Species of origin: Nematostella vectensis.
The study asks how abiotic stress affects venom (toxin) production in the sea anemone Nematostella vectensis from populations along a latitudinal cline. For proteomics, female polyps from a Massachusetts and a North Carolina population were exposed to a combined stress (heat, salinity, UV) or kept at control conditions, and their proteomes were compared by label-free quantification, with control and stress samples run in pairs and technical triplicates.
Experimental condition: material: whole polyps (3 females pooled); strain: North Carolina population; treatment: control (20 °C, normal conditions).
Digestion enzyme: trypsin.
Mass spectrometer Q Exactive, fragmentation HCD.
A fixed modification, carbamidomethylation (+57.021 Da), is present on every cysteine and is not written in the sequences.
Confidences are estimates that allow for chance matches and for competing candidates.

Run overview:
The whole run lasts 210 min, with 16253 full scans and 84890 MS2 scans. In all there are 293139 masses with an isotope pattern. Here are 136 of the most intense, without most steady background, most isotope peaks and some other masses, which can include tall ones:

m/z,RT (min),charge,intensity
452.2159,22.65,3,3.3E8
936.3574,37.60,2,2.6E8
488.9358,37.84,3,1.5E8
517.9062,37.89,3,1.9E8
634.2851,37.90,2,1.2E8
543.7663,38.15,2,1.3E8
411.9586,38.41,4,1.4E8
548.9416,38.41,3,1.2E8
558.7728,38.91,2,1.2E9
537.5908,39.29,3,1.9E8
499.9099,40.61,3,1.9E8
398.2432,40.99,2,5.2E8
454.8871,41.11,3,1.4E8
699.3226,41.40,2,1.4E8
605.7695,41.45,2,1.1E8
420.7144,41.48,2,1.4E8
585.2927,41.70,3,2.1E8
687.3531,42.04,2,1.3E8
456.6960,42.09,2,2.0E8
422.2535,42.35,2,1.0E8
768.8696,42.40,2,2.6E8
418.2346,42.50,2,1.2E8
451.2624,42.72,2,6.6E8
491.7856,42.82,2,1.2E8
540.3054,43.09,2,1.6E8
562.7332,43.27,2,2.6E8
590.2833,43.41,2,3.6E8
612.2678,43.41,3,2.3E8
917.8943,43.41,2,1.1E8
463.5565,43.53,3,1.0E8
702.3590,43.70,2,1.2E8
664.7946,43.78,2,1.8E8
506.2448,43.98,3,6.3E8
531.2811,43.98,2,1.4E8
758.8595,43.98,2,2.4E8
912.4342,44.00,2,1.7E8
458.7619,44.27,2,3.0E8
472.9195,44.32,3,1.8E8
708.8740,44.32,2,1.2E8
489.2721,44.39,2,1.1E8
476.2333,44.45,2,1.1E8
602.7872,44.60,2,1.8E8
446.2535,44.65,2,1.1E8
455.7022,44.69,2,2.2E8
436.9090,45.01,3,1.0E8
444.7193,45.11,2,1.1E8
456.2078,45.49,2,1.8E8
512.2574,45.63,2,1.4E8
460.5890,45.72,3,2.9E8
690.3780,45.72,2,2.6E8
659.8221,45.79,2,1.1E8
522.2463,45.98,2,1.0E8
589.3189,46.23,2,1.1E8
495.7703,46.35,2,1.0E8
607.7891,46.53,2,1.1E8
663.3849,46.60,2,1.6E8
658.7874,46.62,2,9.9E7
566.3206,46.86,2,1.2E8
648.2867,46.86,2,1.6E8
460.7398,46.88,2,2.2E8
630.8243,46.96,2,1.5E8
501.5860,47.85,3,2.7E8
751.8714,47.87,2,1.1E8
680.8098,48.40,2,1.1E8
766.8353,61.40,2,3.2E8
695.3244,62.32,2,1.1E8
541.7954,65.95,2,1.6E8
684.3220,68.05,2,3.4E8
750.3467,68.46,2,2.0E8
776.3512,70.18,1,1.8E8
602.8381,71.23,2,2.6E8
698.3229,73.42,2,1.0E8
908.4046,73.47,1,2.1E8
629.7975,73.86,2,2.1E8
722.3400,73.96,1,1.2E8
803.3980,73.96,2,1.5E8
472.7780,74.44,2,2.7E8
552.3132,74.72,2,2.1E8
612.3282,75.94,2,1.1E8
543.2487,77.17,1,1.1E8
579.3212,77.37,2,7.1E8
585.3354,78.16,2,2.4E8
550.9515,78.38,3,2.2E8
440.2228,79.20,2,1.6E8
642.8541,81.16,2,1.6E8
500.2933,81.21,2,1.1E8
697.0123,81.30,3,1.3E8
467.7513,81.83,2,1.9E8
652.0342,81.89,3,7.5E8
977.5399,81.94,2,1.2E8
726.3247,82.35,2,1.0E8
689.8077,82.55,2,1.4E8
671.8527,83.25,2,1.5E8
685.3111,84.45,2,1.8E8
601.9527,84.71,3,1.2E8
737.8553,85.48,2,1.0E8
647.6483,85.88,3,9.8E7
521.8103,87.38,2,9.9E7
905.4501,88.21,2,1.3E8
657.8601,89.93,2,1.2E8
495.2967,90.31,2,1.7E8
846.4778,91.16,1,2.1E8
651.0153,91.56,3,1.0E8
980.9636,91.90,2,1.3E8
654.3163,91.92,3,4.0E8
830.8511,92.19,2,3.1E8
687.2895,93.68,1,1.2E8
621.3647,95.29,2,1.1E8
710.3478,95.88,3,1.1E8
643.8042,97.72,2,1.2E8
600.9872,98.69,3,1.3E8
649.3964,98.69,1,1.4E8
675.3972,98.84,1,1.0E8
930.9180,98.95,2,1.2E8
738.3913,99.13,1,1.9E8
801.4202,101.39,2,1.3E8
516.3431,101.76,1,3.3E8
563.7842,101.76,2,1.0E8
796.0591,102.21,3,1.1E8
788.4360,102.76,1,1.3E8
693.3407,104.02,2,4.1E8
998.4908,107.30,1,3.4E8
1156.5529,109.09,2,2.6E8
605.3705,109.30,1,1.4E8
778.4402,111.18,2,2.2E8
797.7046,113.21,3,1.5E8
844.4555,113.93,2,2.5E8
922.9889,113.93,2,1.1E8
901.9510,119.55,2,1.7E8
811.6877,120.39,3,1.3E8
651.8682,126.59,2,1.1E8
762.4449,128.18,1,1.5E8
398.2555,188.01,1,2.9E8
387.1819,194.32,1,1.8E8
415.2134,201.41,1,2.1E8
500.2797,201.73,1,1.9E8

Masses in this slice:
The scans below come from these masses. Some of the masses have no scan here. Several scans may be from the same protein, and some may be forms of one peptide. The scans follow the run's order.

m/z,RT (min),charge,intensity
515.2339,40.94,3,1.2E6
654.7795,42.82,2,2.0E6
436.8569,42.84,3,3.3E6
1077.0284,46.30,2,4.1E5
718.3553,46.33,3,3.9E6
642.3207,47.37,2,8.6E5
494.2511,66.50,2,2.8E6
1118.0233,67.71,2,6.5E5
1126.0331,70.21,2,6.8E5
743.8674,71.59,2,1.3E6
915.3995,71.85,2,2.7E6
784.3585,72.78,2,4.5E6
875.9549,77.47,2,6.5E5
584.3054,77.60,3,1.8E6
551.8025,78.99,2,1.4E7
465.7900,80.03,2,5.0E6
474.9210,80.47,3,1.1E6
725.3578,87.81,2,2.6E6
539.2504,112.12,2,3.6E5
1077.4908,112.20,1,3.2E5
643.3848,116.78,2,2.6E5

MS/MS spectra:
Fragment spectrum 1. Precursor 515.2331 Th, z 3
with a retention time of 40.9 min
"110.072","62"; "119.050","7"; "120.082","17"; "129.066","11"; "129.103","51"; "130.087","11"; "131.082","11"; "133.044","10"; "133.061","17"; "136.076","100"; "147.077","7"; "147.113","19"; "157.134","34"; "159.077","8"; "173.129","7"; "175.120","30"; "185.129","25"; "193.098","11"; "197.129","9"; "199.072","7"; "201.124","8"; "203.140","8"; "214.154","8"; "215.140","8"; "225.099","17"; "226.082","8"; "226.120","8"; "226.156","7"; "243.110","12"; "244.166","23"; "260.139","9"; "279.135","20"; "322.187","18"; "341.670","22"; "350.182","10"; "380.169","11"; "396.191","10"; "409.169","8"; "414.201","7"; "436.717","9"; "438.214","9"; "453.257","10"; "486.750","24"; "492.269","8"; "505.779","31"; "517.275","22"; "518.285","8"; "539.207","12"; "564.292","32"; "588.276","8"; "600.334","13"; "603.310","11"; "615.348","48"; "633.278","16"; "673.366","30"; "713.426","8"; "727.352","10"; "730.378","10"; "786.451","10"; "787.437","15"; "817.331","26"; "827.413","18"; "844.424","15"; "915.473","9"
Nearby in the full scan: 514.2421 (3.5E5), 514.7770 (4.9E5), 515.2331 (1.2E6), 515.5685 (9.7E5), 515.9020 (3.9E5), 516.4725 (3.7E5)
Putative IDs:
1. ALHGGQYPSHCGPY 0.60
Matched peaks:
"110.072","62" "imm. H"; "119.050","7" "unknown"; "120.082","17" "unknown"; "129.066","11" "unknown"; "129.103","51" "unknown"; "130.087","11" "unknown"; "131.082","11" "unknown"; "133.044","10" "imm. C(cam)"; "133.061","17" "unknown"; "136.076","100" "imm. Y"; "147.077","7" "unknown"; "147.113","19" "unknown"; "157.134","34" "a2"; "159.077","8" "unknown"; "173.129","7" "unknown"; "175.120","30" "unknown"; "185.129","25" "b2"; "193.098","11" "unknown"; "197.129","9" "unknown"; "199.072","7" "unknown"; "201.124","8" "unknown"; "203.140","8" "unknown"; "214.154","8" "unknown"; "215.140","8" "unknown"; "225.099","17" "unknown"; "226.082","8" "unknown"; "226.120","8" "unknown"; "226.156","7" "unknown"; "243.110","12" "GGQ internal"; "244.166","23" "unknown"; "260.139","9" "unknown"; "279.135","20" "y2"; "322.187","18" "b3"; "341.670","22" "unknown"; "350.182","10" "unknown"; "380.169","11" "HGGQ internal"; "396.191","10" "unknown"; "409.169","8" "y7^2"; "414.201","7" "unknown"; "436.717","9" "unknown"; "438.214","9" "unknown"; "453.257","10" "unknown"; "486.750","24" "unknown"; "492.269","8" "unknown"; "505.779","31" "unknown"; "517.275","22" "unknown"; "518.285","8" "unknown"; "539.207","12" "PSHCG internal"; "564.292","32" "b6"; "588.276","8" "unknown"; "600.334","13" "unknown"; "603.310","11" "unknown"; "615.348","48" "unknown"; "633.278","16" "b12^2"; "673.366","30" "unknown"; "713.426","8" "unknown"; "727.352","10" "b7"; "730.378","10" "unknown"; "786.451","10" "unknown"; "787.437","15" "unknown"; "817.331","26" "y7"; "827.413","18" "unknown"; "844.424","15" "unknown"; "915.473","9" "unknown"

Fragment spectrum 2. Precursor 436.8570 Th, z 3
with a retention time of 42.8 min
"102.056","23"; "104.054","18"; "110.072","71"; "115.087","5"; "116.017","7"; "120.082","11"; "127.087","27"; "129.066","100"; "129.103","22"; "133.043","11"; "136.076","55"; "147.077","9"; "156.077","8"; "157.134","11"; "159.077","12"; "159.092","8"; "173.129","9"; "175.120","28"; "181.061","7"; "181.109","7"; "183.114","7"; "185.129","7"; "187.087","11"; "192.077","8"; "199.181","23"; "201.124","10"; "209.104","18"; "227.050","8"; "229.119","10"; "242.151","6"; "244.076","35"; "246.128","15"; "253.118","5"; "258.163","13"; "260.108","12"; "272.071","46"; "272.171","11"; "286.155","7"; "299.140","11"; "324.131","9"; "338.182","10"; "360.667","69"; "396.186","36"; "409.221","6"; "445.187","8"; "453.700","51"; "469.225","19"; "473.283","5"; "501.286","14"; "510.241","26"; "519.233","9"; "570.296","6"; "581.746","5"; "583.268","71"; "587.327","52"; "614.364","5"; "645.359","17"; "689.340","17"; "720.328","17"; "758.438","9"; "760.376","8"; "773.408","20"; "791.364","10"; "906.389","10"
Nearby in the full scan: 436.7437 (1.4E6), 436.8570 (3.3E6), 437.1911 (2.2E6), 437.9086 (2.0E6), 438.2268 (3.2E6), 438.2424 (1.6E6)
Putative IDs:
1. ECLDAHNMYR 0.99
Matched peaks:
"102.056","23" "a1"; "104.054","18" "imm. M"; "110.072","71" "imm. H"; "115.087","5" "unknown"; "116.017","7" "unknown"; "120.082","11" "unknown"; "127.087","27" "unknown"; "129.066","100" "unknown"; "129.103","22" "unknown"; "133.043","11" "imm. C(cam)"; "136.076","55" "imm. Y"; "147.077","9" "unknown"; "156.077","8" "unknown"; "157.134","11" "unknown"; "159.077","12" "unknown"; "159.092","8" "unknown"; "173.129","9" "unknown"; "175.120","28" "y1"; "181.061","7" "unknown"; "181.109","7" "AH-CO internal"; "183.114","7" "unknown"; "185.129","7" "unknown"; "187.087","11" "unknown"; "192.077","8" "unknown"; "199.181","23" "unknown"; "201.124","10" "LD-CO internal"; "209.104","18" "AH internal"; "227.050","8" "unknown"; "229.119","10" "LD internal"; "242.151","6" "unknown"; "244.076","35" "unknown"; "246.128","15" "unknown"; "253.118","5" "unknown"; "258.163","13" "unknown"; "260.108","12" "unknown"; "272.071","46" "b2-H2O"; "272.171","11" "unknown"; "286.155","7" "unknown"; "299.140","11" "unknown"; "324.131","9" "DAH internal"; "338.182","10" "y2"; "360.667","69" "y5^2"; "396.186","36" "y6^2"; "409.221","6" "unknown"; "445.187","8" "y7-NH3^2"; "453.700","51" "y7^2"; "469.225","19" "y3"; "473.283","5" "unknown"; "501.286","14" "unknown"; "510.241","26" "y8^2"; "519.233","9" "unknown"; "570.296","6" "unknown"; "581.746","5" "y9-NH3^2"; "583.268","71" "y4"; "587.327","52" "unknown"; "614.364","5" "unknown"; "645.359","17" "unknown"; "689.340","17" "unknown"; "720.328","17" "y5"; "758.438","9" "unknown"; "760.376","8" "unknown"; "773.408","20" "unknown"; "791.364","10" "y6"; "906.389","10" "y7"

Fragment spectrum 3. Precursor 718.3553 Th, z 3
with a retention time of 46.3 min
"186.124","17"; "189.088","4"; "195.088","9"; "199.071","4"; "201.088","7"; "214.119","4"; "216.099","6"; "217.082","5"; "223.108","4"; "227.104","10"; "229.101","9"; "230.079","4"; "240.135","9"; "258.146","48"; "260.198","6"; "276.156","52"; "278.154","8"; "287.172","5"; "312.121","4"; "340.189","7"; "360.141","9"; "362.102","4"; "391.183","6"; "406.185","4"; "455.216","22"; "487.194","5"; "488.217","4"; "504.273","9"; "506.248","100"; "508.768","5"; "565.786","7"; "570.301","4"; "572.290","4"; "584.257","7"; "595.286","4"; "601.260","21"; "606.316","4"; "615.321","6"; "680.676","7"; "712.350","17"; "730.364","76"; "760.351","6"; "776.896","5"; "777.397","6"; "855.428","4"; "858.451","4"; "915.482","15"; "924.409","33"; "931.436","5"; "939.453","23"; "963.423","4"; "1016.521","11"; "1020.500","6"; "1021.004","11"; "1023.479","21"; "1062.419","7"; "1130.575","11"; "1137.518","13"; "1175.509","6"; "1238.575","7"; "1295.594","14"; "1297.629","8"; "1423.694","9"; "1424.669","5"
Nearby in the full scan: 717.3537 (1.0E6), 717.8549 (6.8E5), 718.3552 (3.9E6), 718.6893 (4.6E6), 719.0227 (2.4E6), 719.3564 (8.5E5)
Putative IDs:
1. (ac)-ASEDRPPEVNTGKPELDEK 0.99
Matched peaks:
"186.124","17" "GK internal"; "189.088","4" "SE-CO internal"; "195.088","9" "unknown"; "199.071","4" "SE-H2O internal"; "201.088","7" "b2"; "214.119","4" "VN internal"; "216.099","6" "NT internal"; "217.082","5" "SE internal"; "223.108","4" "unknown"; "227.104","10" "PE internal"; "229.101","9" "unknown"; "230.079","4" "unknown"; "240.135","9" "unknown"; "258.146","48" "y2-H2O"; "260.198","6" "unknown"; "276.156","52" "y2"; "278.154","8" "unknown"; "287.172","5" "TGK internal"; "312.121","4" "b3-H2O"; "340.189","7" "PEL internal"; "360.141","9" "unknown"; "362.102","4" "unknown"; "391.183","6" "y3"; "406.185","4" "unknown"; "455.216","22" "PELD internal"; "487.194","5" "unknown"; "488.217","4" "unknown"; "504.273","9" "y4"; "506.248","100" "unknown"; "508.768","5" "y9^2"; "565.786","7" "y10^2"; "570.301","4" "unknown"; "572.290","4" "unknown"; "584.257","7" "PELDE internal"; "595.286","4" "unknown"; "601.260","21" "b5"; "606.316","4" "y11-H2O^2"; "615.321","6" "y11^2"; "680.676","7" "unknown"; "712.350","17" "b13^2"; "730.364","76" "y6"; "760.351","6" "unknown"; "776.896","5" "y14^2"; "777.397","6" "y14^2 iso1"; "855.428","4" "unknown"; "858.451","4" "y7"; "915.482","15" "y8"; "924.409","33" "b8"; "931.436","5" "unknown"; "939.453","23" "b17^2"; "963.423","4" "unknown"; "1016.521","11" "y9"; "1020.500","6" "y18^2"; "1021.004","11" "y18^2 iso1"; "1023.479","21" "b9"; "1062.419","7" "unknown"; "1130.575","11" "y10"; "1137.518","13" "b10"; "1175.509","6" "unknown"; "1238.575","7" "b11"; "1295.594","14" "b12"; "1297.629","8" "unknown"; "1423.694","9" "b13"; "1424.669","5" "unknown"

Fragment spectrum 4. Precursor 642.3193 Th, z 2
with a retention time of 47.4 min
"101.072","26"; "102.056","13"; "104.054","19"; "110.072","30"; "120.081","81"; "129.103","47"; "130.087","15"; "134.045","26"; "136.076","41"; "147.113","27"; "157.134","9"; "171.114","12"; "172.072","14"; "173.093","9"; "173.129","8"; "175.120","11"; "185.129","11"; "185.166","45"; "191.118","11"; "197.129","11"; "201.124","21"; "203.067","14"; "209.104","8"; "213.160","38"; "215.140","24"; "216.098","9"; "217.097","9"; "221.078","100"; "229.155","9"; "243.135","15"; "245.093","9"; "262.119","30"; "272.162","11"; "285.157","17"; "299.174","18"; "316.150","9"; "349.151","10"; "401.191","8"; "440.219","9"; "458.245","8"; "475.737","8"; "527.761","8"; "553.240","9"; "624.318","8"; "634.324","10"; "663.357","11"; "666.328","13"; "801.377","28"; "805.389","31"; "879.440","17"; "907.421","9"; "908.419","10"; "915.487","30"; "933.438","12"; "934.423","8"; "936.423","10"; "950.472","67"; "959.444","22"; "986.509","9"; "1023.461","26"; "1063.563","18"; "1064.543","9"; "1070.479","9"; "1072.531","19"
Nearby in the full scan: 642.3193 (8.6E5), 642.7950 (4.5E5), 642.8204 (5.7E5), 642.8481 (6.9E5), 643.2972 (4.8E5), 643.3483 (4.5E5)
Putative IDs:
1. NGLIHQSEALSD 0.99
Matched peaks:
"101.072","26" "imm. Q"; "102.056","13" "imm. E"; "104.054","19" "unknown"; "110.072","30" "imm. H"; "120.081","81" "unknown"; "129.103","47" "unknown"; "130.087","15" "unknown"; "134.045","26" "y1"; "136.076","41" "unknown"; "147.113","27" "unknown"; "157.134","9" "unknown"; "171.114","12" "unknown"; "172.072","14" "b2"; "173.093","9" "unknown"; "173.129","8" "unknown"; "175.120","11" "unknown"; "185.129","11" "unknown"; "185.166","45" "unknown"; "191.118","11" "unknown"; "197.129","11" "unknown"; "201.124","21" "unknown"; "203.067","14" "y2-H2O"; "209.104","8" "unknown"; "213.160","38" "unknown"; "215.140","24" "unknown"; "216.098","9" "unknown"; "217.097","9" "unknown"; "221.078","100" "y2"; "229.155","9" "unknown"; "243.135","15" "unknown"; "245.093","9" "unknown"; "262.119","30" "unknown"; "272.162","11" "ALS internal"; "285.157","17" "b3"; "299.174","18" "unknown"; "316.150","9" "y3-H2O"; "349.151","10" "unknown"; "401.191","8" "unknown"; "440.219","9" "b8^2"; "458.245","8" "unknown"; "475.737","8" "b9^2"; "527.761","8" "unknown"; "553.240","9" "unknown"; "624.318","8" "unknown"; "634.324","10" "unknown"; "663.357","11" "b6"; "666.328","13" "unknown"; "801.377","28" "unknown"; "805.389","31" "unknown"; "879.440","17" "b8"; "907.421","9" "unknown"; "908.419","10" "unknown"; "915.487","30" "unknown"; "933.438","12" "b9-NH3"; "934.423","8" "unknown"; "936.423","10" "unknown"; "950.472","67" "b9"; "959.444","22" "unknown"; "986.509","9" "unknown"; "1023.461","26" "unknown"; "1063.563","18" "b10"; "1064.543","9" "unknown"; "1070.479","9" "unknown"; "1072.531","19" "unknown"

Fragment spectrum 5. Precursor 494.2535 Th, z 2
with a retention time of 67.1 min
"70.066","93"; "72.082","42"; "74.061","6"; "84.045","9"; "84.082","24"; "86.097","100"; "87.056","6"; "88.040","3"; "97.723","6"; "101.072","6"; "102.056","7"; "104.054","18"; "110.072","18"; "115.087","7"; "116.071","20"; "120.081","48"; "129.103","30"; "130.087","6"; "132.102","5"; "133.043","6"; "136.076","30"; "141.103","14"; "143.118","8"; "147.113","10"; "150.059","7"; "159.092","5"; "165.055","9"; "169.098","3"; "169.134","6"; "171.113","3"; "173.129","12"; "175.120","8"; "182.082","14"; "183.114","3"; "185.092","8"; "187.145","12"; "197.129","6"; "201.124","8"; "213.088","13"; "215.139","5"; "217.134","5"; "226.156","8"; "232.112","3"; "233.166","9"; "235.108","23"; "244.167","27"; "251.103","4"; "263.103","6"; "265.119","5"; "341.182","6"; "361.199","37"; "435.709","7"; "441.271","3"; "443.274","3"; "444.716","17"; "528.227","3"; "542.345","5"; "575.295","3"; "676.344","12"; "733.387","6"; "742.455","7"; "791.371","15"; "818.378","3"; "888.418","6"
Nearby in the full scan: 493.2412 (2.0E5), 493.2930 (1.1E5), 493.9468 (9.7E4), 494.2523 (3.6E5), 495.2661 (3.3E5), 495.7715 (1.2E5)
Putative IDs:
1. VPDTVDWR 0.99
Matched peaks:
"70.066","93" "imm. P"; "72.082","42" "imm. V"; "74.061","6" "imm. T"; "84.045","9" "unknown"; "84.082","24" "unknown"; "86.097","100" "unknown"; "87.056","6" "unknown"; "88.040","3" "imm. D"; "97.723","6" "unknown"; "101.072","6" "unknown"; "102.056","7" "unknown"; "104.054","18" "unknown"; "110.072","18" "unknown"; "115.087","7" "unknown"; "116.071","20" "unknown"; "120.081","48" "unknown"; "129.103","30" "unknown"; "130.087","6" "unknown"; "132.102","5" "unknown"; "133.043","6" "unknown"; "136.076","30" "unknown"; "141.103","14" "unknown"; "143.118","8" "unknown"; "147.113","10" "unknown"; "150.059","7" "unknown"; "159.092","5" "imm. W"; "165.055","9" "unknown"; "169.098","3" "unknown"; "169.134","6" "a2"; "171.113","3" "unknown"; "173.129","12" "unknown"; "175.120","8" "y1"; "182.082","14" "unknown"; "183.114","3" "unknown"; "185.092","8" "unknown"; "187.145","12" "unknown"; "197.129","6" "b2"; "201.124","8" "unknown"; "213.088","13" "unknown"; "215.139","5" "unknown"; "217.134","5" "unknown"; "226.156","8" "unknown"; "232.112","3" "unknown"; "233.166","9" "unknown"; "235.108","23" "unknown"; "244.167","27" "unknown"; "251.103","4" "unknown"; "263.103","6" "unknown"; "265.119","5" "unknown"; "341.182","6" "unknown"; "361.199","37" "y2"; "435.709","7" "y7-H2O^2"; "441.271","3" "unknown"; "443.274","3" "unknown"; "444.716","17" "y7^2"; "528.227","3" "unknown"; "542.345","5" "unknown"; "575.295","3" "y4"; "676.344","12" "y5"; "733.387","6" "unknown"; "742.455","7" "unknown"; "791.371","15" "y6"; "818.378","3" "unknown"; "888.418","6" "y7"

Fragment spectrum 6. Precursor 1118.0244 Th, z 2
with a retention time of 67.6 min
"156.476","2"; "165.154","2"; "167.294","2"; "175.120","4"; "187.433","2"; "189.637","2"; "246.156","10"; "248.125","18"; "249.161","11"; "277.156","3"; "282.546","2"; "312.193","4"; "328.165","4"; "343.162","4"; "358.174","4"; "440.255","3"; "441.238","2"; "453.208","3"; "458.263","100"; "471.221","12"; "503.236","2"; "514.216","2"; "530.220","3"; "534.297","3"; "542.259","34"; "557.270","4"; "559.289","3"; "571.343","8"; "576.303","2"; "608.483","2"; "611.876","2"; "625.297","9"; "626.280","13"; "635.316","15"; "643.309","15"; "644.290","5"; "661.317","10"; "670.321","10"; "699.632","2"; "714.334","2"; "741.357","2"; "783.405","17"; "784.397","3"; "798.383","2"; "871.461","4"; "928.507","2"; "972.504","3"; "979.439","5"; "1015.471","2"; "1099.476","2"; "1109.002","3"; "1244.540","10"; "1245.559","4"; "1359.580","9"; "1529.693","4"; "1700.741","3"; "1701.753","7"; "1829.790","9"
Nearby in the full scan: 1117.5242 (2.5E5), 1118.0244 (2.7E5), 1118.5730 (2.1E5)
Putative IDs:
1. YIKENGGIDTEESYPYEAR as its M+1 isotope 0.99
Matched peaks:
"156.476","2" "unknown"; "165.154","2" "unknown"; "167.294","2" "unknown"; "175.120","4" "y1"; "187.433","2" "unknown"; "189.637","2" "unknown"; "246.156","10" "y2"; "248.125","18" "unknown"; "249.161","11" "a2"; "277.156","3" "b2"; "282.546","2" "unknown"; "312.193","4" "unknown"; "328.165","4" "unknown"; "343.162","4" "GGID internal"; "358.174","4" "y3-NH3"; "440.255","3" "unknown"; "441.238","2" "unknown"; "453.208","3" "unknown"; "458.263","100" "unknown"; "471.221","12" "unknown"; "503.236","2" "unknown"; "514.216","2" "unknown"; "530.220","3" "unknown"; "534.297","3" "b4"; "542.259","34" "unknown"; "557.270","4" "unknown"; "559.289","3" "unknown"; "571.343","8" "unknown"; "576.303","2" "unknown"; "608.483","2" "unknown"; "611.876","2" "unknown"; "625.297","9" "unknown"; "626.280","13" "unknown"; "635.316","15" "y5"; "643.309","15" "unknown"; "644.290","5" "unknown"; "661.317","10" "unknown"; "670.321","10" "unknown"; "699.632","2" "unknown"; "714.334","2" "unknown"; "741.357","2" "unknown"; "783.405","17" "unknown"; "784.397","3" "unknown"; "798.383","2" "y6"; "871.461","4" "unknown"; "928.507","2" "unknown"; "972.504","3" "unknown"; "979.439","5" "y17^2"; "1015.471","2" "unknown"; "1099.476","2" "unknown"; "1109.002","3" "prec-NH3^2"; "1244.540","10" "y10"; "1245.559","4" "unknown"; "1359.580","9" "y11"; "1529.693","4" "y13"; "1700.741","3" "y15"; "1701.753","7" "y15 iso1"; "1829.790","9" "y16"

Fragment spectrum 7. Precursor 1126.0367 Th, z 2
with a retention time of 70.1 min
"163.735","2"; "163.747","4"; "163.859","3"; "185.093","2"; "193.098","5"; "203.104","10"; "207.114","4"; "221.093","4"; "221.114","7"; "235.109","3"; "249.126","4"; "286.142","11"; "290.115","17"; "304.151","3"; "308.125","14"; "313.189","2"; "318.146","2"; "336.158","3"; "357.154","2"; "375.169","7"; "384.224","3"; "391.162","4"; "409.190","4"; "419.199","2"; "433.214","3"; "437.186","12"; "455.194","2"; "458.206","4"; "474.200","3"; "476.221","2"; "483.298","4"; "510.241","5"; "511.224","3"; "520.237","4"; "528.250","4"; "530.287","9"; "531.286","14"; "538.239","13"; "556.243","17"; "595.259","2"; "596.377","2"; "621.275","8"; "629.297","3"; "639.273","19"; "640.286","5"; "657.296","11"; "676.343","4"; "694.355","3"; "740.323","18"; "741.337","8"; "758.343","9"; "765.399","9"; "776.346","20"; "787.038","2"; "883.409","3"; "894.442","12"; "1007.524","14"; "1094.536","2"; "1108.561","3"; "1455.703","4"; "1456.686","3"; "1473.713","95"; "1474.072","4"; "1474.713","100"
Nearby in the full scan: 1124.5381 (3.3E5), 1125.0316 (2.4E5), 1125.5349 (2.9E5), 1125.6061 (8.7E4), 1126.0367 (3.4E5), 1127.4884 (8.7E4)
Putative IDs: unidentified

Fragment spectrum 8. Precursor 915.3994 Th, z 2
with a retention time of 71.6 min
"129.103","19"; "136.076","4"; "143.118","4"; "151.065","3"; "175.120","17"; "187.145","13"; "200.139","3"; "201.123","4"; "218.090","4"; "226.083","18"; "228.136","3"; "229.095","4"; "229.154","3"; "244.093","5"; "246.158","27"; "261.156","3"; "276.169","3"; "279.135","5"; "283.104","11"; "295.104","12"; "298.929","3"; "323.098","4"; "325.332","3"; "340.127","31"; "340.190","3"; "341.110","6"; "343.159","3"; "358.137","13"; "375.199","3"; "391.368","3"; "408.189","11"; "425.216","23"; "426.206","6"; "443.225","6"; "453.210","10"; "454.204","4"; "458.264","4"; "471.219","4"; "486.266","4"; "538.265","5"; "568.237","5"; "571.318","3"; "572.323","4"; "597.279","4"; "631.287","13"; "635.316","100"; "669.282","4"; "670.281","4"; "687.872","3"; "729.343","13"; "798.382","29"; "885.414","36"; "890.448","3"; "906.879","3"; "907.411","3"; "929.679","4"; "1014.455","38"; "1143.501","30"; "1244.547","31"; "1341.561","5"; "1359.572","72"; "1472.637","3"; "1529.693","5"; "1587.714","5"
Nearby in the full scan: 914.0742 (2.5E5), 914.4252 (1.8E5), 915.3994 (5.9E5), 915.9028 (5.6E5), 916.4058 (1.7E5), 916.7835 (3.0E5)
Putative IDs:
1. ENGGIDTEESYPYEAR 0.99
Matched peaks:
"129.103","19" "unknown"; "136.076","4" "imm. Y"; "143.118","4" "unknown"; "151.065","3" "unknown"; "175.120","17" "y1"; "187.145","13" "unknown"; "200.139","3" "unknown"; "201.123","4" "unknown"; "218.090","4" "unknown"; "226.083","18" "b2-H2O"; "228.136","3" "GGI internal"; "229.095","4" "NGG internal"; "229.154","3" "unknown"; "244.093","5" "b2"; "246.158","27" "y2"; "261.156","3" "unknown"; "276.169","3" "unknown"; "279.135","5" "unknown"; "283.104","11" "b3-H2O"; "295.104","12" "unknown"; "298.929","3" "unknown"; "323.098","4" "unknown"; "325.332","3" "unknown"; "340.127","31" "b4-H2O"; "340.190","3" "unknown"; "341.110","6" "b4-NH3"; "343.159","3" "unknown"; "358.137","13" "b4"; "375.199","3" "y3"; "391.368","3" "unknown"; "408.189","11" "unknown"; "425.216","23" "unknown"; "426.206","6" "unknown"; "443.225","6" "a5"; "453.210","10" "b5-H2O"; "454.204","4" "unknown"; "458.264","4" "unknown"; "471.219","4" "b5"; "486.266","4" "unknown"; "538.265","5" "y4"; "568.237","5" "b6-H2O"; "571.318","3" "unknown"; "572.323","4" "unknown"; "597.279","4" "unknown"; "631.287","13" "unknown"; "635.316","100" "y5"; "669.282","4" "b7-H2O"; "670.281","4" "unknown"; "687.872","3" "unknown"; "729.343","13" "unknown"; "798.382","29" "y6"; "885.414","36" "y7"; "890.448","3" "unknown"; "906.879","3" "prec-NH3^2"; "907.411","3" "unknown"; "929.679","4" "unknown"; "1014.455","38" "y8"; "1143.501","30" "y9"; "1244.547","31" "y10"; "1341.561","5" "y11-H2O"; "1359.572","72" "y11"; "1472.637","3" "unknown"; "1529.693","5" "y13"; "1587.714","5" "unknown"

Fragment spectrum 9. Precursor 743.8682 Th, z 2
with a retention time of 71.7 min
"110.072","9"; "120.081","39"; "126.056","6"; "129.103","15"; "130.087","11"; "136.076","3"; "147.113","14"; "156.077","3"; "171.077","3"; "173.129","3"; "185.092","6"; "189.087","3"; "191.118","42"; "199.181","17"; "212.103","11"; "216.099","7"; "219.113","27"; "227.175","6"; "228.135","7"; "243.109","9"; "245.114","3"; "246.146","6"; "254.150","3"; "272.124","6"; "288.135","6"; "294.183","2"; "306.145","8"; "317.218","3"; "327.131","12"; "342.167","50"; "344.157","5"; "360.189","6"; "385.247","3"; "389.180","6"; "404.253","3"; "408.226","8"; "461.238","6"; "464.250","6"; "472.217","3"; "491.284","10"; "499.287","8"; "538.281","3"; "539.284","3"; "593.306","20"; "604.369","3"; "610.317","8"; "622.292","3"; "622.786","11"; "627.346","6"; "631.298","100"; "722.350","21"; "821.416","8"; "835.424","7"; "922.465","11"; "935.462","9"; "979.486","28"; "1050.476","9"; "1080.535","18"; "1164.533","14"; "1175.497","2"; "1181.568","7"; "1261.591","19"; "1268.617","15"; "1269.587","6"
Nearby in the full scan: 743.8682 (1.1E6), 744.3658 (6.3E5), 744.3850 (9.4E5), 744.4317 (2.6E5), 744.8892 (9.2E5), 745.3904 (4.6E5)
Putative IDs:
1. AFSTTGSLEGQNFK 0.99
Matched peaks:
"110.072","9" "unknown"; "120.081","39" "imm. F"; "126.056","6" "unknown"; "129.103","15" "y1-H2O"; "130.087","11" "y1-NH3"; "136.076","3" "unknown"; "147.113","14" "y1"; "156.077","3" "unknown"; "171.077","3" "ST-H2O internal"; "173.129","3" "unknown"; "185.092","6" "unknown"; "189.087","3" "ST internal"; "191.118","42" "a2"; "199.181","17" "unknown"; "212.103","11" "unknown"; "216.099","7" "unknown"; "219.113","27" "b2"; "227.175","6" "unknown"; "228.135","7" "unknown"; "243.109","9" "QN internal"; "245.114","3" "unknown"; "246.146","6" "unknown"; "254.150","3" "unknown"; "272.124","6" "unknown"; "288.135","6" "b3-H2O"; "294.183","2" "y2"; "306.145","8" "b3"; "317.218","3" "unknown"; "327.131","12" "unknown"; "342.167","50" "unknown"; "344.157","5" "unknown"; "360.189","6" "unknown"; "385.247","3" "unknown"; "389.180","6" "b4-H2O"; "404.253","3" "unknown"; "408.226","8" "y3"; "461.238","6" "unknown"; "464.250","6" "unknown"; "472.217","3" "unknown"; "491.284","10" "unknown"; "499.287","8" "unknown"; "538.281","3" "unknown"; "539.284","3" "unknown"; "593.306","20" "y5"; "604.369","3" "unknown"; "610.317","8" "unknown"; "622.292","3" "unknown"; "622.786","11" "unknown"; "627.346","6" "unknown"; "631.298","100" "unknown"; "722.350","21" "y6"; "821.416","8" "unknown"; "835.424","7" "unknown"; "922.465","11" "y8"; "935.462","9" "unknown"; "979.486","28" "y9"; "1050.476","9" "unknown"; "1080.535","18" "y10"; "1164.533","14" "unknown"; "1175.497","2" "unknown"; "1181.568","7" "unknown"; "1261.591","19" "unknown"; "1268.617","15" "y12"; "1269.587","6" "unknown"

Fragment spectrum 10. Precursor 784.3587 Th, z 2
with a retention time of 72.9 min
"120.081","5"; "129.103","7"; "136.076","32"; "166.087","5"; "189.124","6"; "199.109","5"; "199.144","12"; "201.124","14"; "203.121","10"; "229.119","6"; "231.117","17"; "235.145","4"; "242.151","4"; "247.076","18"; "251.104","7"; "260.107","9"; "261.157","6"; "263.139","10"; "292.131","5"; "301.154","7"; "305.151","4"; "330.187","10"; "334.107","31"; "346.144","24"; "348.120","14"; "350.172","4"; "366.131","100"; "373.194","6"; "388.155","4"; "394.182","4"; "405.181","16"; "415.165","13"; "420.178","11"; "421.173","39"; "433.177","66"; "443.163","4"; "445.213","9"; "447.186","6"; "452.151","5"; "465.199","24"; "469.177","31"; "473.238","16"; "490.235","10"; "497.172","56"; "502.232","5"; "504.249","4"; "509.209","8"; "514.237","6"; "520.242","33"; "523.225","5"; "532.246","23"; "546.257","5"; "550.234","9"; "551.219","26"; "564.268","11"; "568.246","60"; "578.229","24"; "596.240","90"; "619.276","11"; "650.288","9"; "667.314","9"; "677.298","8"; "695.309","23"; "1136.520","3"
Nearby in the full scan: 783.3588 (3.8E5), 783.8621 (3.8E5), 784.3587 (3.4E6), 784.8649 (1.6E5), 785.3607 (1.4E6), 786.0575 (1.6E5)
Putative IDs: no peptide assigned

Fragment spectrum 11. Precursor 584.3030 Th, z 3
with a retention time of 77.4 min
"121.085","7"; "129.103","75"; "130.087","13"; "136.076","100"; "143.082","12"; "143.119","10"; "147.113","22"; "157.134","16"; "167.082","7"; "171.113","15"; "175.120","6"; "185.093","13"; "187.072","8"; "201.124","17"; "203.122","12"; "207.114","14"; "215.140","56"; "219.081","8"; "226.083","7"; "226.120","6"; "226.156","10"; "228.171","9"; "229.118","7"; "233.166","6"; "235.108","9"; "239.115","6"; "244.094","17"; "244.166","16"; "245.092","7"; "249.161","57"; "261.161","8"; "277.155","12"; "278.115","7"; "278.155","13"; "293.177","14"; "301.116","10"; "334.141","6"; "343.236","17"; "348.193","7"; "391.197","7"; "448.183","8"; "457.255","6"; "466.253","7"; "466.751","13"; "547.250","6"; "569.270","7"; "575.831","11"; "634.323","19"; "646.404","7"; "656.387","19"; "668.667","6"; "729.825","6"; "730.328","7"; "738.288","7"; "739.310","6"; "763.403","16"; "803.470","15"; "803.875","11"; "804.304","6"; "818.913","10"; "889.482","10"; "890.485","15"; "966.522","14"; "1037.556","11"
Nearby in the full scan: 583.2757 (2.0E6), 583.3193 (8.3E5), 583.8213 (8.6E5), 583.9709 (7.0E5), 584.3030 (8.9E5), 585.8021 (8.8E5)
Putative IDs:
1. LGEGENLAYFAPANRK as its M+1 isotope 0.50
2. LGEGEN(deam)LAYFAPANRK 0.40
A deamidated peptide is hard to tell from a heavier isotope of the unmodified one.
Matched peaks for the leading candidate:
"121.085","7" "unknown"; "129.103","75" "y1-H2O"; "130.087","13" "y1-NH3"; "136.076","100" "imm. Y"; "143.082","12" "unknown"; "143.119","10" "a2"; "147.113","22" "y1"; "157.134","16" "unknown"; "167.082","7" "unknown"; "171.113","15" "b2"; "175.120","6" "unknown"; "185.093","13" "unknown"; "187.072","8" "unknown"; "201.124","17" "unknown"; "203.122","12" "unknown"; "207.114","14" "unknown"; "215.140","56" "unknown"; "219.081","8" "unknown"; "226.083","7" "GEG-H2O internal"; "226.120","6" "unknown"; "226.156","10" "unknown"; "228.171","9" "unknown"; "229.118","7" "unknown"; "233.166","6" "unknown"; "235.108","9" "unknown"; "239.115","6" "unknown"; "244.094","17" "GEG internal"; "244.166","16" "unknown"; "245.092","7" "unknown"; "249.161","57" "unknown"; "261.161","8" "unknown"; "277.155","12" "unknown"; "278.115","7" "unknown"; "278.155","13" "unknown"; "293.177","14" "y5^2"; "301.116","10" "GEN internal"; "334.141","6" "unknown"; "343.236","17" "unknown"; "348.193","7" "LAY internal"; "391.197","7" "unknown"; "448.183","8" "unknown"; "457.255","6" "unknown"; "466.253","7" "unknown"; "466.751","13" "unknown"; "547.250","6" "unknown"; "569.270","7" "unknown"; "575.831","11" "y10^2"; "634.323","19" "unknown"; "646.404","7" "unknown"; "656.387","19" "y6"; "668.667","6" "unknown"; "729.825","6" "unknown"; "730.328","7" "unknown"; "738.288","7" "unknown"; "739.310","6" "unknown"; "763.403","16" "unknown"; "803.470","15" "unknown"; "803.875","11" "unknown"; "804.304","6" "unknown"; "818.913","10" "y15^2"; "889.482","10" "unknown"; "890.485","15" "unknown"; "966.522","14" "y8"; "1037.556","11" "y9"

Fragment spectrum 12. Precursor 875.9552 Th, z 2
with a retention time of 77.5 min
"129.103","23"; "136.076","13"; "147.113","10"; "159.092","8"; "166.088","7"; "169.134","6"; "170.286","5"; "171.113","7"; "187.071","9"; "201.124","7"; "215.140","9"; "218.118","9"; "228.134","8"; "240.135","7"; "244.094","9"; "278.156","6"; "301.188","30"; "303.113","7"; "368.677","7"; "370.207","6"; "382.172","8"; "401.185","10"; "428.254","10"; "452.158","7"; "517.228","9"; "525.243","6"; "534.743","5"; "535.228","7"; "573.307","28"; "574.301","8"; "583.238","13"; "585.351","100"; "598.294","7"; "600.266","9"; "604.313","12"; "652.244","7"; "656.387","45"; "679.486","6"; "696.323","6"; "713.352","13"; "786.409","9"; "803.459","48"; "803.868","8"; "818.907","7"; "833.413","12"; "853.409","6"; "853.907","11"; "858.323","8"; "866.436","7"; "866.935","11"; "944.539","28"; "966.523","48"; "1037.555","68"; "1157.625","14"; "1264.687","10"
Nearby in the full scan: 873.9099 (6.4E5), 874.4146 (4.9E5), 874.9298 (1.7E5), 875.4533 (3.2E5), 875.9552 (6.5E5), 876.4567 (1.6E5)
Putative IDs:
1. LGEGENLAYFAPANRK as its M+1 isotope 0.99
Matched peaks:
"129.103","23" "y1-H2O"; "136.076","13" "imm. Y"; "147.113","10" "y1"; "159.092","8" "unknown"; "166.088","7" "unknown"; "169.134","6" "unknown"; "170.286","5" "unknown"; "171.113","7" "b2"; "187.071","9" "GE internal"; "201.124","7" "unknown"; "215.140","9" "unknown"; "218.118","9" "unknown"; "228.134","8" "NL internal"; "240.135","7" "APA internal"; "244.094","9" "EN internal"; "278.156","6" "unknown"; "301.188","30" "unknown"; "303.113","7" "unknown"; "368.677","7" "unknown"; "370.207","6" "unknown"; "382.172","8" "unknown"; "401.185","10" "unknown"; "428.254","10" "unknown"; "452.158","7" "unknown"; "517.228","9" "unknown"; "525.243","6" "unknown"; "534.743","5" "unknown"; "535.228","7" "unknown"; "573.307","28" "unknown"; "574.301","8" "unknown"; "583.238","13" "b6-NH3"; "585.351","100" "y5"; "598.294","7" "unknown"; "600.266","9" "b6"; "604.313","12" "unknown"; "652.244","7" "unknown"; "656.387","45" "y6"; "679.486","6" "unknown"; "696.323","6" "b7-NH3"; "713.352","13" "b7"; "786.409","9" "unknown"; "803.459","48" "y7"; "803.868","8" "unknown"; "818.907","7" "y15^2"; "833.413","12" "unknown"; "853.409","6" "unknown"; "853.907","11" "unknown"; "858.323","8" "unknown"; "866.436","7" "prec-H2O^2"; "866.935","11" "prec-NH3^2"; "944.539","28" "unknown"; "966.523","48" "y8"; "1037.555","68" "y9"; "1157.625","14" "unknown"; "1264.687","10" "y11"

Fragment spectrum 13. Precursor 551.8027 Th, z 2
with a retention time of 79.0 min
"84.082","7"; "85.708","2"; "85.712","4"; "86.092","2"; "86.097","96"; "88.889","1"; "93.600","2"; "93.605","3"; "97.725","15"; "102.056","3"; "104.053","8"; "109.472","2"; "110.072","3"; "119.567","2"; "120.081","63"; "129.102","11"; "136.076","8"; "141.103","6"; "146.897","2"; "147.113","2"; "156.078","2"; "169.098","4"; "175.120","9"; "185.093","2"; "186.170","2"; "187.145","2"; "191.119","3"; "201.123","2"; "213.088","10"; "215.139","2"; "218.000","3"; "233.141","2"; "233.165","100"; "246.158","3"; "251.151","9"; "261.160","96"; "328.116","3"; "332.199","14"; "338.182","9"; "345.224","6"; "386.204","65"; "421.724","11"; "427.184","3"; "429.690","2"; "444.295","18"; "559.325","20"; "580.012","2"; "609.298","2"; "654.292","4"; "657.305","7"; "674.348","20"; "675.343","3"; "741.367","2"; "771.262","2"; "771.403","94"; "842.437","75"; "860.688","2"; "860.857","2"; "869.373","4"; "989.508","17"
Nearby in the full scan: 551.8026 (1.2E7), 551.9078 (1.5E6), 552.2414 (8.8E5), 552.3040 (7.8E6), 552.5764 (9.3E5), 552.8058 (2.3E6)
Putative IDs:
1. IFAPDDVVAR 0.99
Matched peaks:
"84.082","7" "unknown"; "85.708","2" "unknown"; "85.712","4" "unknown"; "86.092","2" "unknown"; "86.097","96" "imm. L/I"; "88.889","1" "unknown"; "93.600","2" "unknown"; "93.605","3" "unknown"; "97.725","15" "unknown"; "102.056","3" "unknown"; "104.053","8" "unknown"; "109.472","2" "unknown"; "110.072","3" "unknown"; "119.567","2" "unknown"; "120.081","63" "imm. F"; "129.102","11" "unknown"; "136.076","8" "unknown"; "141.103","6" "AP-CO internal"; "146.897","2" "unknown"; "147.113","2" "unknown"; "156.078","2" "unknown"; "169.098","4" "AP internal"; "175.120","9" "y1"; "185.093","2" "PD-CO internal"; "186.170","2" "unknown"; "187.145","2" "unknown"; "191.119","3" "unknown"; "201.123","2" "unknown"; "213.088","10" "PD internal"; "215.139","2" "unknown"; "218.000","3" "unknown"; "233.141","2" "unknown"; "233.165","100" "a2"; "246.158","3" "y2"; "251.151","9" "unknown"; "261.160","96" "b2"; "328.116","3" "PDD internal"; "332.199","14" "b3"; "338.182","9" "unknown"; "345.224","6" "y3"; "386.204","65" "y7^2"; "421.724","11" "y8^2"; "427.184","3" "PDDV internal"; "429.690","2" "unknown"; "444.295","18" "y4"; "559.325","20" "y5"; "580.012","2" "unknown"; "609.298","2" "unknown"; "654.292","4" "unknown"; "657.305","7" "unknown"; "674.348","20" "y6"; "675.343","3" "unknown"; "741.367","2" "unknown"; "771.262","2" "unknown"; "771.403","94" "y7"; "842.437","75" "y8"; "860.688","2" "unknown"; "860.857","2" "unknown"; "869.373","4" "unknown"; "989.508","17" "y9"

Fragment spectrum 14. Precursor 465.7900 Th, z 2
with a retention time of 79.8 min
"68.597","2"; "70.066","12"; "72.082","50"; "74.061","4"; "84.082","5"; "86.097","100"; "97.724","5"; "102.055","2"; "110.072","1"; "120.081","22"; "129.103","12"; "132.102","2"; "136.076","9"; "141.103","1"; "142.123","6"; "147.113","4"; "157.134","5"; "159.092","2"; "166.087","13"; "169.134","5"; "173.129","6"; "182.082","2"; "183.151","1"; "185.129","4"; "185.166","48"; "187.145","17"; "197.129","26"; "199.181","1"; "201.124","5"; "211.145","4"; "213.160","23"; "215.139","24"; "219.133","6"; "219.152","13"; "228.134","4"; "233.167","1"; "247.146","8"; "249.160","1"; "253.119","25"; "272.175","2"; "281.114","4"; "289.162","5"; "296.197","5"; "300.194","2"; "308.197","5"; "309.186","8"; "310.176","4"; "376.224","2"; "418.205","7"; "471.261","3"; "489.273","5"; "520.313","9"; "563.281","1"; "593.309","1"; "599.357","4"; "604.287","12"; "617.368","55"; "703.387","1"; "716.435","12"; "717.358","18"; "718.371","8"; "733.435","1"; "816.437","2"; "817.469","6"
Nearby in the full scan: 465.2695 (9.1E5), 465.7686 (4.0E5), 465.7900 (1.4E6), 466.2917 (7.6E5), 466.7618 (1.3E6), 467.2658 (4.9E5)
Putative IDs:
1. LTVPPLYK 0.98
Matched peaks:
"68.597","2" "unknown"; "70.066","12" "imm. P"; "72.082","50" "imm. V"; "74.061","4" "imm. T"; "84.082","5" "imm. K-NH3"; "86.097","100" "imm. L/I"; "97.724","5" "unknown"; "102.055","2" "unknown"; "110.072","1" "unknown"; "120.081","22" "unknown"; "129.103","12" "y1-H2O"; "132.102","2" "unknown"; "136.076","9" "imm. Y"; "141.103","1" "unknown"; "142.123","6" "unknown"; "147.113","4" "y1"; "157.134","5" "unknown"; "159.092","2" "unknown"; "166.087","13" "unknown"; "169.134","5" "unknown"; "173.129","6" "TV-CO internal"; "182.082","2" "unknown"; "183.151","1" "PL-CO internal"; "185.129","4" "unknown"; "185.166","48" "unknown"; "187.145","17" "a2"; "197.129","26" "b2-H2O"; "199.181","1" "unknown"; "201.124","5" "TV internal"; "211.145","4" "PL internal"; "213.160","23" "unknown"; "215.139","24" "b2"; "219.133","6" "unknown"; "219.152","13" "unknown"; "228.134","4" "unknown"; "233.167","1" "unknown"; "247.146","8" "unknown"; "249.160","1" "unknown"; "253.119","25" "unknown"; "272.175","2" "unknown"; "281.114","4" "unknown"; "289.162","5" "unknown"; "296.197","5" "b3-H2O"; "300.194","2" "unknown"; "308.197","5" "PPL internal"; "309.186","8" "y5^2"; "310.176","4" "y2"; "376.224","2" "unknown"; "418.205","7" "unknown"; "471.261","3" "PPLY internal"; "489.273","5" "unknown"; "520.313","9" "y4"; "563.281","1" "unknown"; "593.309","1" "unknown"; "599.357","4" "unknown"; "604.287","12" "unknown"; "617.368","55" "y5"; "703.387","1" "unknown"; "716.435","12" "y6"; "717.358","18" "unknown"; "718.371","8" "unknown"; "733.435","1" "unknown"; "816.437","2" "unknown"; "817.469","6" "unknown"

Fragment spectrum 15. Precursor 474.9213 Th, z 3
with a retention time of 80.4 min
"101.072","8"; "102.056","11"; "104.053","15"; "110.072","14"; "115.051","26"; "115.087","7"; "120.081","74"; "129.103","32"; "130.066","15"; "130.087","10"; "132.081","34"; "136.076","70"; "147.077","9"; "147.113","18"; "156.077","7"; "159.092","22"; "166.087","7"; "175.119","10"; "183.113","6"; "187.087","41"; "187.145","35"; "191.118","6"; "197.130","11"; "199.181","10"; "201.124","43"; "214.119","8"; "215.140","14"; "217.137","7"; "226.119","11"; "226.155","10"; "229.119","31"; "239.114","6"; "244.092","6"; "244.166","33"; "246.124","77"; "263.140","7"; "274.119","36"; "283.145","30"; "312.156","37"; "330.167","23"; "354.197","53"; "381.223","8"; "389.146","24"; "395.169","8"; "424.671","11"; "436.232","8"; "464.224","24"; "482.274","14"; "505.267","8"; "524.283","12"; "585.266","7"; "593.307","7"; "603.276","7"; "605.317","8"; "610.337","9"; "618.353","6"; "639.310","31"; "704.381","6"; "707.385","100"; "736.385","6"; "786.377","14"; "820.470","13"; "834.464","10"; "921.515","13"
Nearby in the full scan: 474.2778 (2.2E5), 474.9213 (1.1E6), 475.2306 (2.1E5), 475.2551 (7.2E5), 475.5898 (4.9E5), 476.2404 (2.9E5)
Putative IDs:
1. SWDLTLPQTHPK 0.99
Matched peaks:
"101.072","8" "imm. Q"; "102.056","11" "unknown"; "104.053","15" "unknown"; "110.072","14" "imm. H"; "115.051","26" "unknown"; "115.087","7" "unknown"; "120.081","74" "unknown"; "129.103","32" "y1-H2O"; "130.066","15" "unknown"; "130.087","10" "y1-NH3"; "132.081","34" "unknown"; "136.076","70" "unknown"; "147.077","9" "unknown"; "147.113","18" "y1"; "156.077","7" "unknown"; "159.092","22" "imm. W"; "166.087","7" "unknown"; "175.119","10" "unknown"; "183.113","6" "unknown"; "187.087","41" "unknown"; "187.145","35" "unknown"; "191.118","6" "y3^2"; "197.130","11" "unknown"; "199.181","10" "unknown"; "201.124","43" "unknown"; "214.119","8" "unknown"; "215.140","14" "unknown"; "217.137","7" "unknown"; "226.119","11" "unknown"; "226.155","10" "y2-H2O"; "229.119","31" "unknown"; "239.114","6" "unknown"; "244.092","6" "unknown"; "244.166","33" "y2"; "246.124","77" "a2"; "263.140","7" "unknown"; "274.119","36" "b2"; "283.145","30" "unknown"; "312.156","37" "DLT-H2O internal"; "330.167","23" "DLT internal"; "354.197","53" "y6^2"; "381.223","8" "y3"; "389.146","24" "b3"; "395.169","8" "unknown"; "424.671","11" "unknown"; "436.232","8" "unknown"; "464.224","24" "PQTH internal"; "482.274","14" "y4"; "505.267","8" "unknown"; "524.283","12" "unknown"; "585.266","7" "b5-H2O"; "593.307","7" "y5-NH3"; "603.276","7" "b5"; "605.317","8" "unknown"; "610.337","9" "y5"; "618.353","6" "unknown"; "639.310","31" "unknown"; "704.381","6" "unknown"; "707.385","100" "y6"; "736.385","6" "unknown"; "786.377","14" "unknown"; "820.470","13" "y7"; "834.464","10" "unknown"; "921.515","13" "y8"

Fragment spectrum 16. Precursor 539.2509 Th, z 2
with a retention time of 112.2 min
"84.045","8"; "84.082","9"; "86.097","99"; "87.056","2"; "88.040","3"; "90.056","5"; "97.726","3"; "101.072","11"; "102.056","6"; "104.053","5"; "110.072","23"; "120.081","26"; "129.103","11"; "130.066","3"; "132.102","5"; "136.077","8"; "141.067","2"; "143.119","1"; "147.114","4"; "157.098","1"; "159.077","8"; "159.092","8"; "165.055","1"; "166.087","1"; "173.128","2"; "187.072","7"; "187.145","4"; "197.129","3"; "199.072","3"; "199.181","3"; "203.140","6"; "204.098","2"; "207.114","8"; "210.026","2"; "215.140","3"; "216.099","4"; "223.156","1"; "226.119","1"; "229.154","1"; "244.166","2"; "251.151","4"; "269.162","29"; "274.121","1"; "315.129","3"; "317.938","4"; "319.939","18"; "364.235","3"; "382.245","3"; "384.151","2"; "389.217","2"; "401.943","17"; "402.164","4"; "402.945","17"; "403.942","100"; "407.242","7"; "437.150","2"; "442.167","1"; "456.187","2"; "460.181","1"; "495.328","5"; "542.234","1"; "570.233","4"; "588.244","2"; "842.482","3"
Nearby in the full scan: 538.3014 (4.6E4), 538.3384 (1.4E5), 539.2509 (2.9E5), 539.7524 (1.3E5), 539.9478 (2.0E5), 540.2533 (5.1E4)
Putative IDs:
1. DAQSWADTLA 0.85
Matched peaks:
"84.045","8" "imm. Q-NH3"; "84.082","9" "unknown"; "86.097","99" "imm. L/I"; "87.056","2" "unknown"; "88.040","3" "a1"; "90.056","5" "y1"; "97.726","3" "unknown"; "101.072","11" "imm. Q"; "102.056","6" "unknown"; "104.053","5" "unknown"; "110.072","23" "unknown"; "120.081","26" "unknown"; "129.103","11" "unknown"; "130.066","3" "unknown"; "132.102","5" "unknown"; "136.077","8" "unknown"; "141.067","2" "unknown"; "143.119","1" "unknown"; "147.114","4" "unknown"; "157.098","1" "unknown"; "159.077","8" "a2"; "159.092","8" "imm. W"; "165.055","1" "unknown"; "166.087","1" "unknown"; "173.128","2" "unknown"; "187.072","7" "b2"; "187.145","4" "unknown"; "197.129","3" "unknown"; "199.072","3" "unknown"; "199.181","3" "unknown"; "203.140","6" "y2"; "204.098","2" "unknown"; "207.114","8" "unknown"; "210.026","2" "unknown"; "215.140","3" "unknown"; "216.099","4" "unknown"; "223.156","1" "unknown"; "226.119","1" "unknown"; "229.154","1" "unknown"; "244.166","2" "unknown"; "251.151","4" "unknown"; "269.162","29" "unknown"; "274.121","1" "unknown"; "315.129","3" "b3"; "317.938","4" "unknown"; "319.939","18" "unknown"; "364.235","3" "unknown"; "382.245","3" "unknown"; "384.151","2" "b4-H2O"; "389.217","2" "unknown"; "401.943","17" "unknown"; "402.164","4" "b4"; "402.945","17" "unknown"; "403.942","100" "unknown"; "407.242","7" "unknown"; "437.150","2" "unknown"; "442.167","1" "unknown"; "456.187","2" "unknown"; "460.181","1" "SWAD internal"; "495.328","5" "unknown"; "542.234","1" "unknown"; "570.233","4" "b5-H2O"; "588.244","2" "b5"; "842.482","3" "unknown"

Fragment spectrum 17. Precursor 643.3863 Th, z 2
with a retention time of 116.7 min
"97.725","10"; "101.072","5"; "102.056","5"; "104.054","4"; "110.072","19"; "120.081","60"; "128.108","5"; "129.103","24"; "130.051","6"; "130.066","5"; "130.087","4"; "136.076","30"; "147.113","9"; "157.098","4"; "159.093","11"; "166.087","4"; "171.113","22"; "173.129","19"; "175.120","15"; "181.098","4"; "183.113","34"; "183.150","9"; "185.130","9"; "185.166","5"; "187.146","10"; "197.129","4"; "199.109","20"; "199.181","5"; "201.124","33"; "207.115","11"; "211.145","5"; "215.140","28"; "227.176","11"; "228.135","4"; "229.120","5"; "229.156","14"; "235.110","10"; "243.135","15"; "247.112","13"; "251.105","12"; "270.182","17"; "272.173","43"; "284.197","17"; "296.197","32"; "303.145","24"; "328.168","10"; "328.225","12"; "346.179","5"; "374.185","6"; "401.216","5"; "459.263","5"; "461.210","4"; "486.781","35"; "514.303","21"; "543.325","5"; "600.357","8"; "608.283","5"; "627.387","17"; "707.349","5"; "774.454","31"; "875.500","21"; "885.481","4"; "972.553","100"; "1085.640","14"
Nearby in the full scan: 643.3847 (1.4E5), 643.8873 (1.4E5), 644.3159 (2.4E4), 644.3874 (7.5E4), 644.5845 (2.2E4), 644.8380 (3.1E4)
Putative IDs:
1. VTLPTFILEPR 0.99
Matched peaks:
"97.725","10" "unknown"; "101.072","5" "unknown"; "102.056","5" "imm. E"; "104.054","4" "unknown"; "110.072","19" "unknown"; "120.081","60" "imm. F"; "128.108","5" "unknown"; "129.103","24" "unknown"; "130.051","6" "unknown"; "130.066","5" "unknown"; "130.087","4" "unknown"; "136.076","30" "unknown"; "147.113","9" "unknown"; "157.098","4" "unknown"; "159.093","11" "unknown"; "166.087","4" "unknown"; "171.113","22" "PT-CO internal"; "173.129","19" "a2"; "175.120","15" "y1"; "181.098","4" "PT-H2O internal"; "183.113","34" "b2-H2O"; "183.150","9" "LP-CO internal"; "185.130","9" "unknown"; "185.166","5" "unknown"; "187.146","10" "TL-CO internal"; "197.129","4" "TL-H2O internal"; "199.109","20" "PT internal"; "199.181","5" "IL-CO internal"; "201.124","33" "b2"; "207.115","11" "unknown"; "211.145","5" "LP internal"; "215.140","28" "TL internal"; "227.176","11" "IL internal"; "228.135","4" "unknown"; "229.120","5" "unknown"; "229.156","14" "unknown"; "235.110","10" "unknown"; "243.135","15" "LE internal"; "247.112","13" "unknown"; "251.105","12" "unknown"; "270.182","17" "unknown"; "272.173","43" "y2"; "284.197","17" "unknown"; "296.197","32" "b3-H2O"; "303.145","24" "unknown"; "328.168","10" "PTF-H2O internal"; "328.225","12" "unknown"; "346.179","5" "PTF internal"; "374.185","6" "unknown"; "401.216","5" "y3"; "459.263","5" "LPTF internal"; "461.210","4" "unknown"; "486.781","35" "y8^2"; "514.303","21" "y4"; "543.325","5" "y9^2"; "600.357","8" "unknown"; "608.283","5" "unknown"; "627.387","17" "y5"; "707.349","5" "unknown"; "774.454","31" "y6"; "875.500","21" "y7"; "885.481","4" "unknown"; "972.553","100" "y8"; "1085.640","14" "y9"

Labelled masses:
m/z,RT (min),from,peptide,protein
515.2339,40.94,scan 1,ALHGGQYPSHCGPY (uncertain),"Phosphoglucomutase-2 (A7RVP4), if the peptide is right"
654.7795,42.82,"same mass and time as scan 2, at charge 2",ECLDAHNMYR,SCP domain-containing protein (A7RF72)
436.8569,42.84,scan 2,ECLDAHNMYR,SCP domain-containing protein (A7RF72)
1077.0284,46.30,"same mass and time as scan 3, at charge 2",(ac)-ASEDRPPEVNTGKPELDEK,Phosphoglucomutase-2 (A7RVP4)
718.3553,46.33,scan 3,(ac)-ASEDRPPEVNTGKPELDEK,Phosphoglucomutase-2 (A7RVP4)
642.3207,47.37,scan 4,NGLIHQSEALSD,Phosphoglucomutase-2 (A7RVP4)
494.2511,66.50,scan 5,VPDTVDWR,Cathepsin L (A7SHX1)
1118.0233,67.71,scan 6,YIKENGGIDTEESYPYEAR as its M+1 isotope,Cathepsin L (A7SHX1)
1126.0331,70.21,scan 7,unknown,-
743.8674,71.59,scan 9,AFSTTGSLEGQNFK,Cathepsin L (A7SHX1)
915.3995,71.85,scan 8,ENGGIDTEESYPYEAR,Cathepsin L (A7SHX1)
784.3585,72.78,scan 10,unknown,-
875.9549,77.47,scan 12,LGEGENLAYFAPANRK as its M+1 isotope,SCP domain-containing protein (A7RF72)
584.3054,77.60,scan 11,LGEGENLAYFAPANRK as its M+1 isotope (uncertain),SCP domain-containing protein (A7RF72)
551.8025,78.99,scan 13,IFAPDDVVAR,60S ribosomal protein L18a (A7RW50)
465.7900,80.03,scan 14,LTVPPLYK,60S ribosomal protein L18a (A7RW50)
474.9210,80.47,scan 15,SWDLTLPQTHPK,Phosphoglucomutase-2 (A7RVP4)
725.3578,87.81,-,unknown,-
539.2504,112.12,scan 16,DAQSWADTLA,SCP domain-containing protein (A7RF72)
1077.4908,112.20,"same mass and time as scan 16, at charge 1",DAQSWADTLA,SCP domain-containing protein (A7RF72)
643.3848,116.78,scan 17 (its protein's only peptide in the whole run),VTLPTFILEPR,Oxysterol-binding protein (A7SK18) (rests on one peptide)

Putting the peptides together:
- Scans 2, 11, 12 and 16: 3 peptides of SCP domain-containing protein (NEMVEDRAFT_v1g79411, A7RF72). These scans cover residues 7-16, 33-42 and 56-71 of its 159 residues.
- Scans 3, 4 and 15: 3 peptides of Phosphoglucomutase-2 (NEMVEDRAFT_v1g163252, A7RVP4). These scans cover residues 2-20, 202-213 and 601-612 of its 612 residues. Scan 1 may belong here too.
- Scans 5, 6, 8 and 9: 4 peptides of Cathepsin L (NEMVEDRAFT_v1g190019, A7SHX1). These scans cover residues 114-121, 140-153 and 189-207 of its 330 residues.
- Scans 13 and 14: 2 peptides of 60S ribosomal protein L18a (NEMVEDRAFT_v1g163400, A7RW50). These scans cover residues 22-29 and 32-41 of its 176 residues.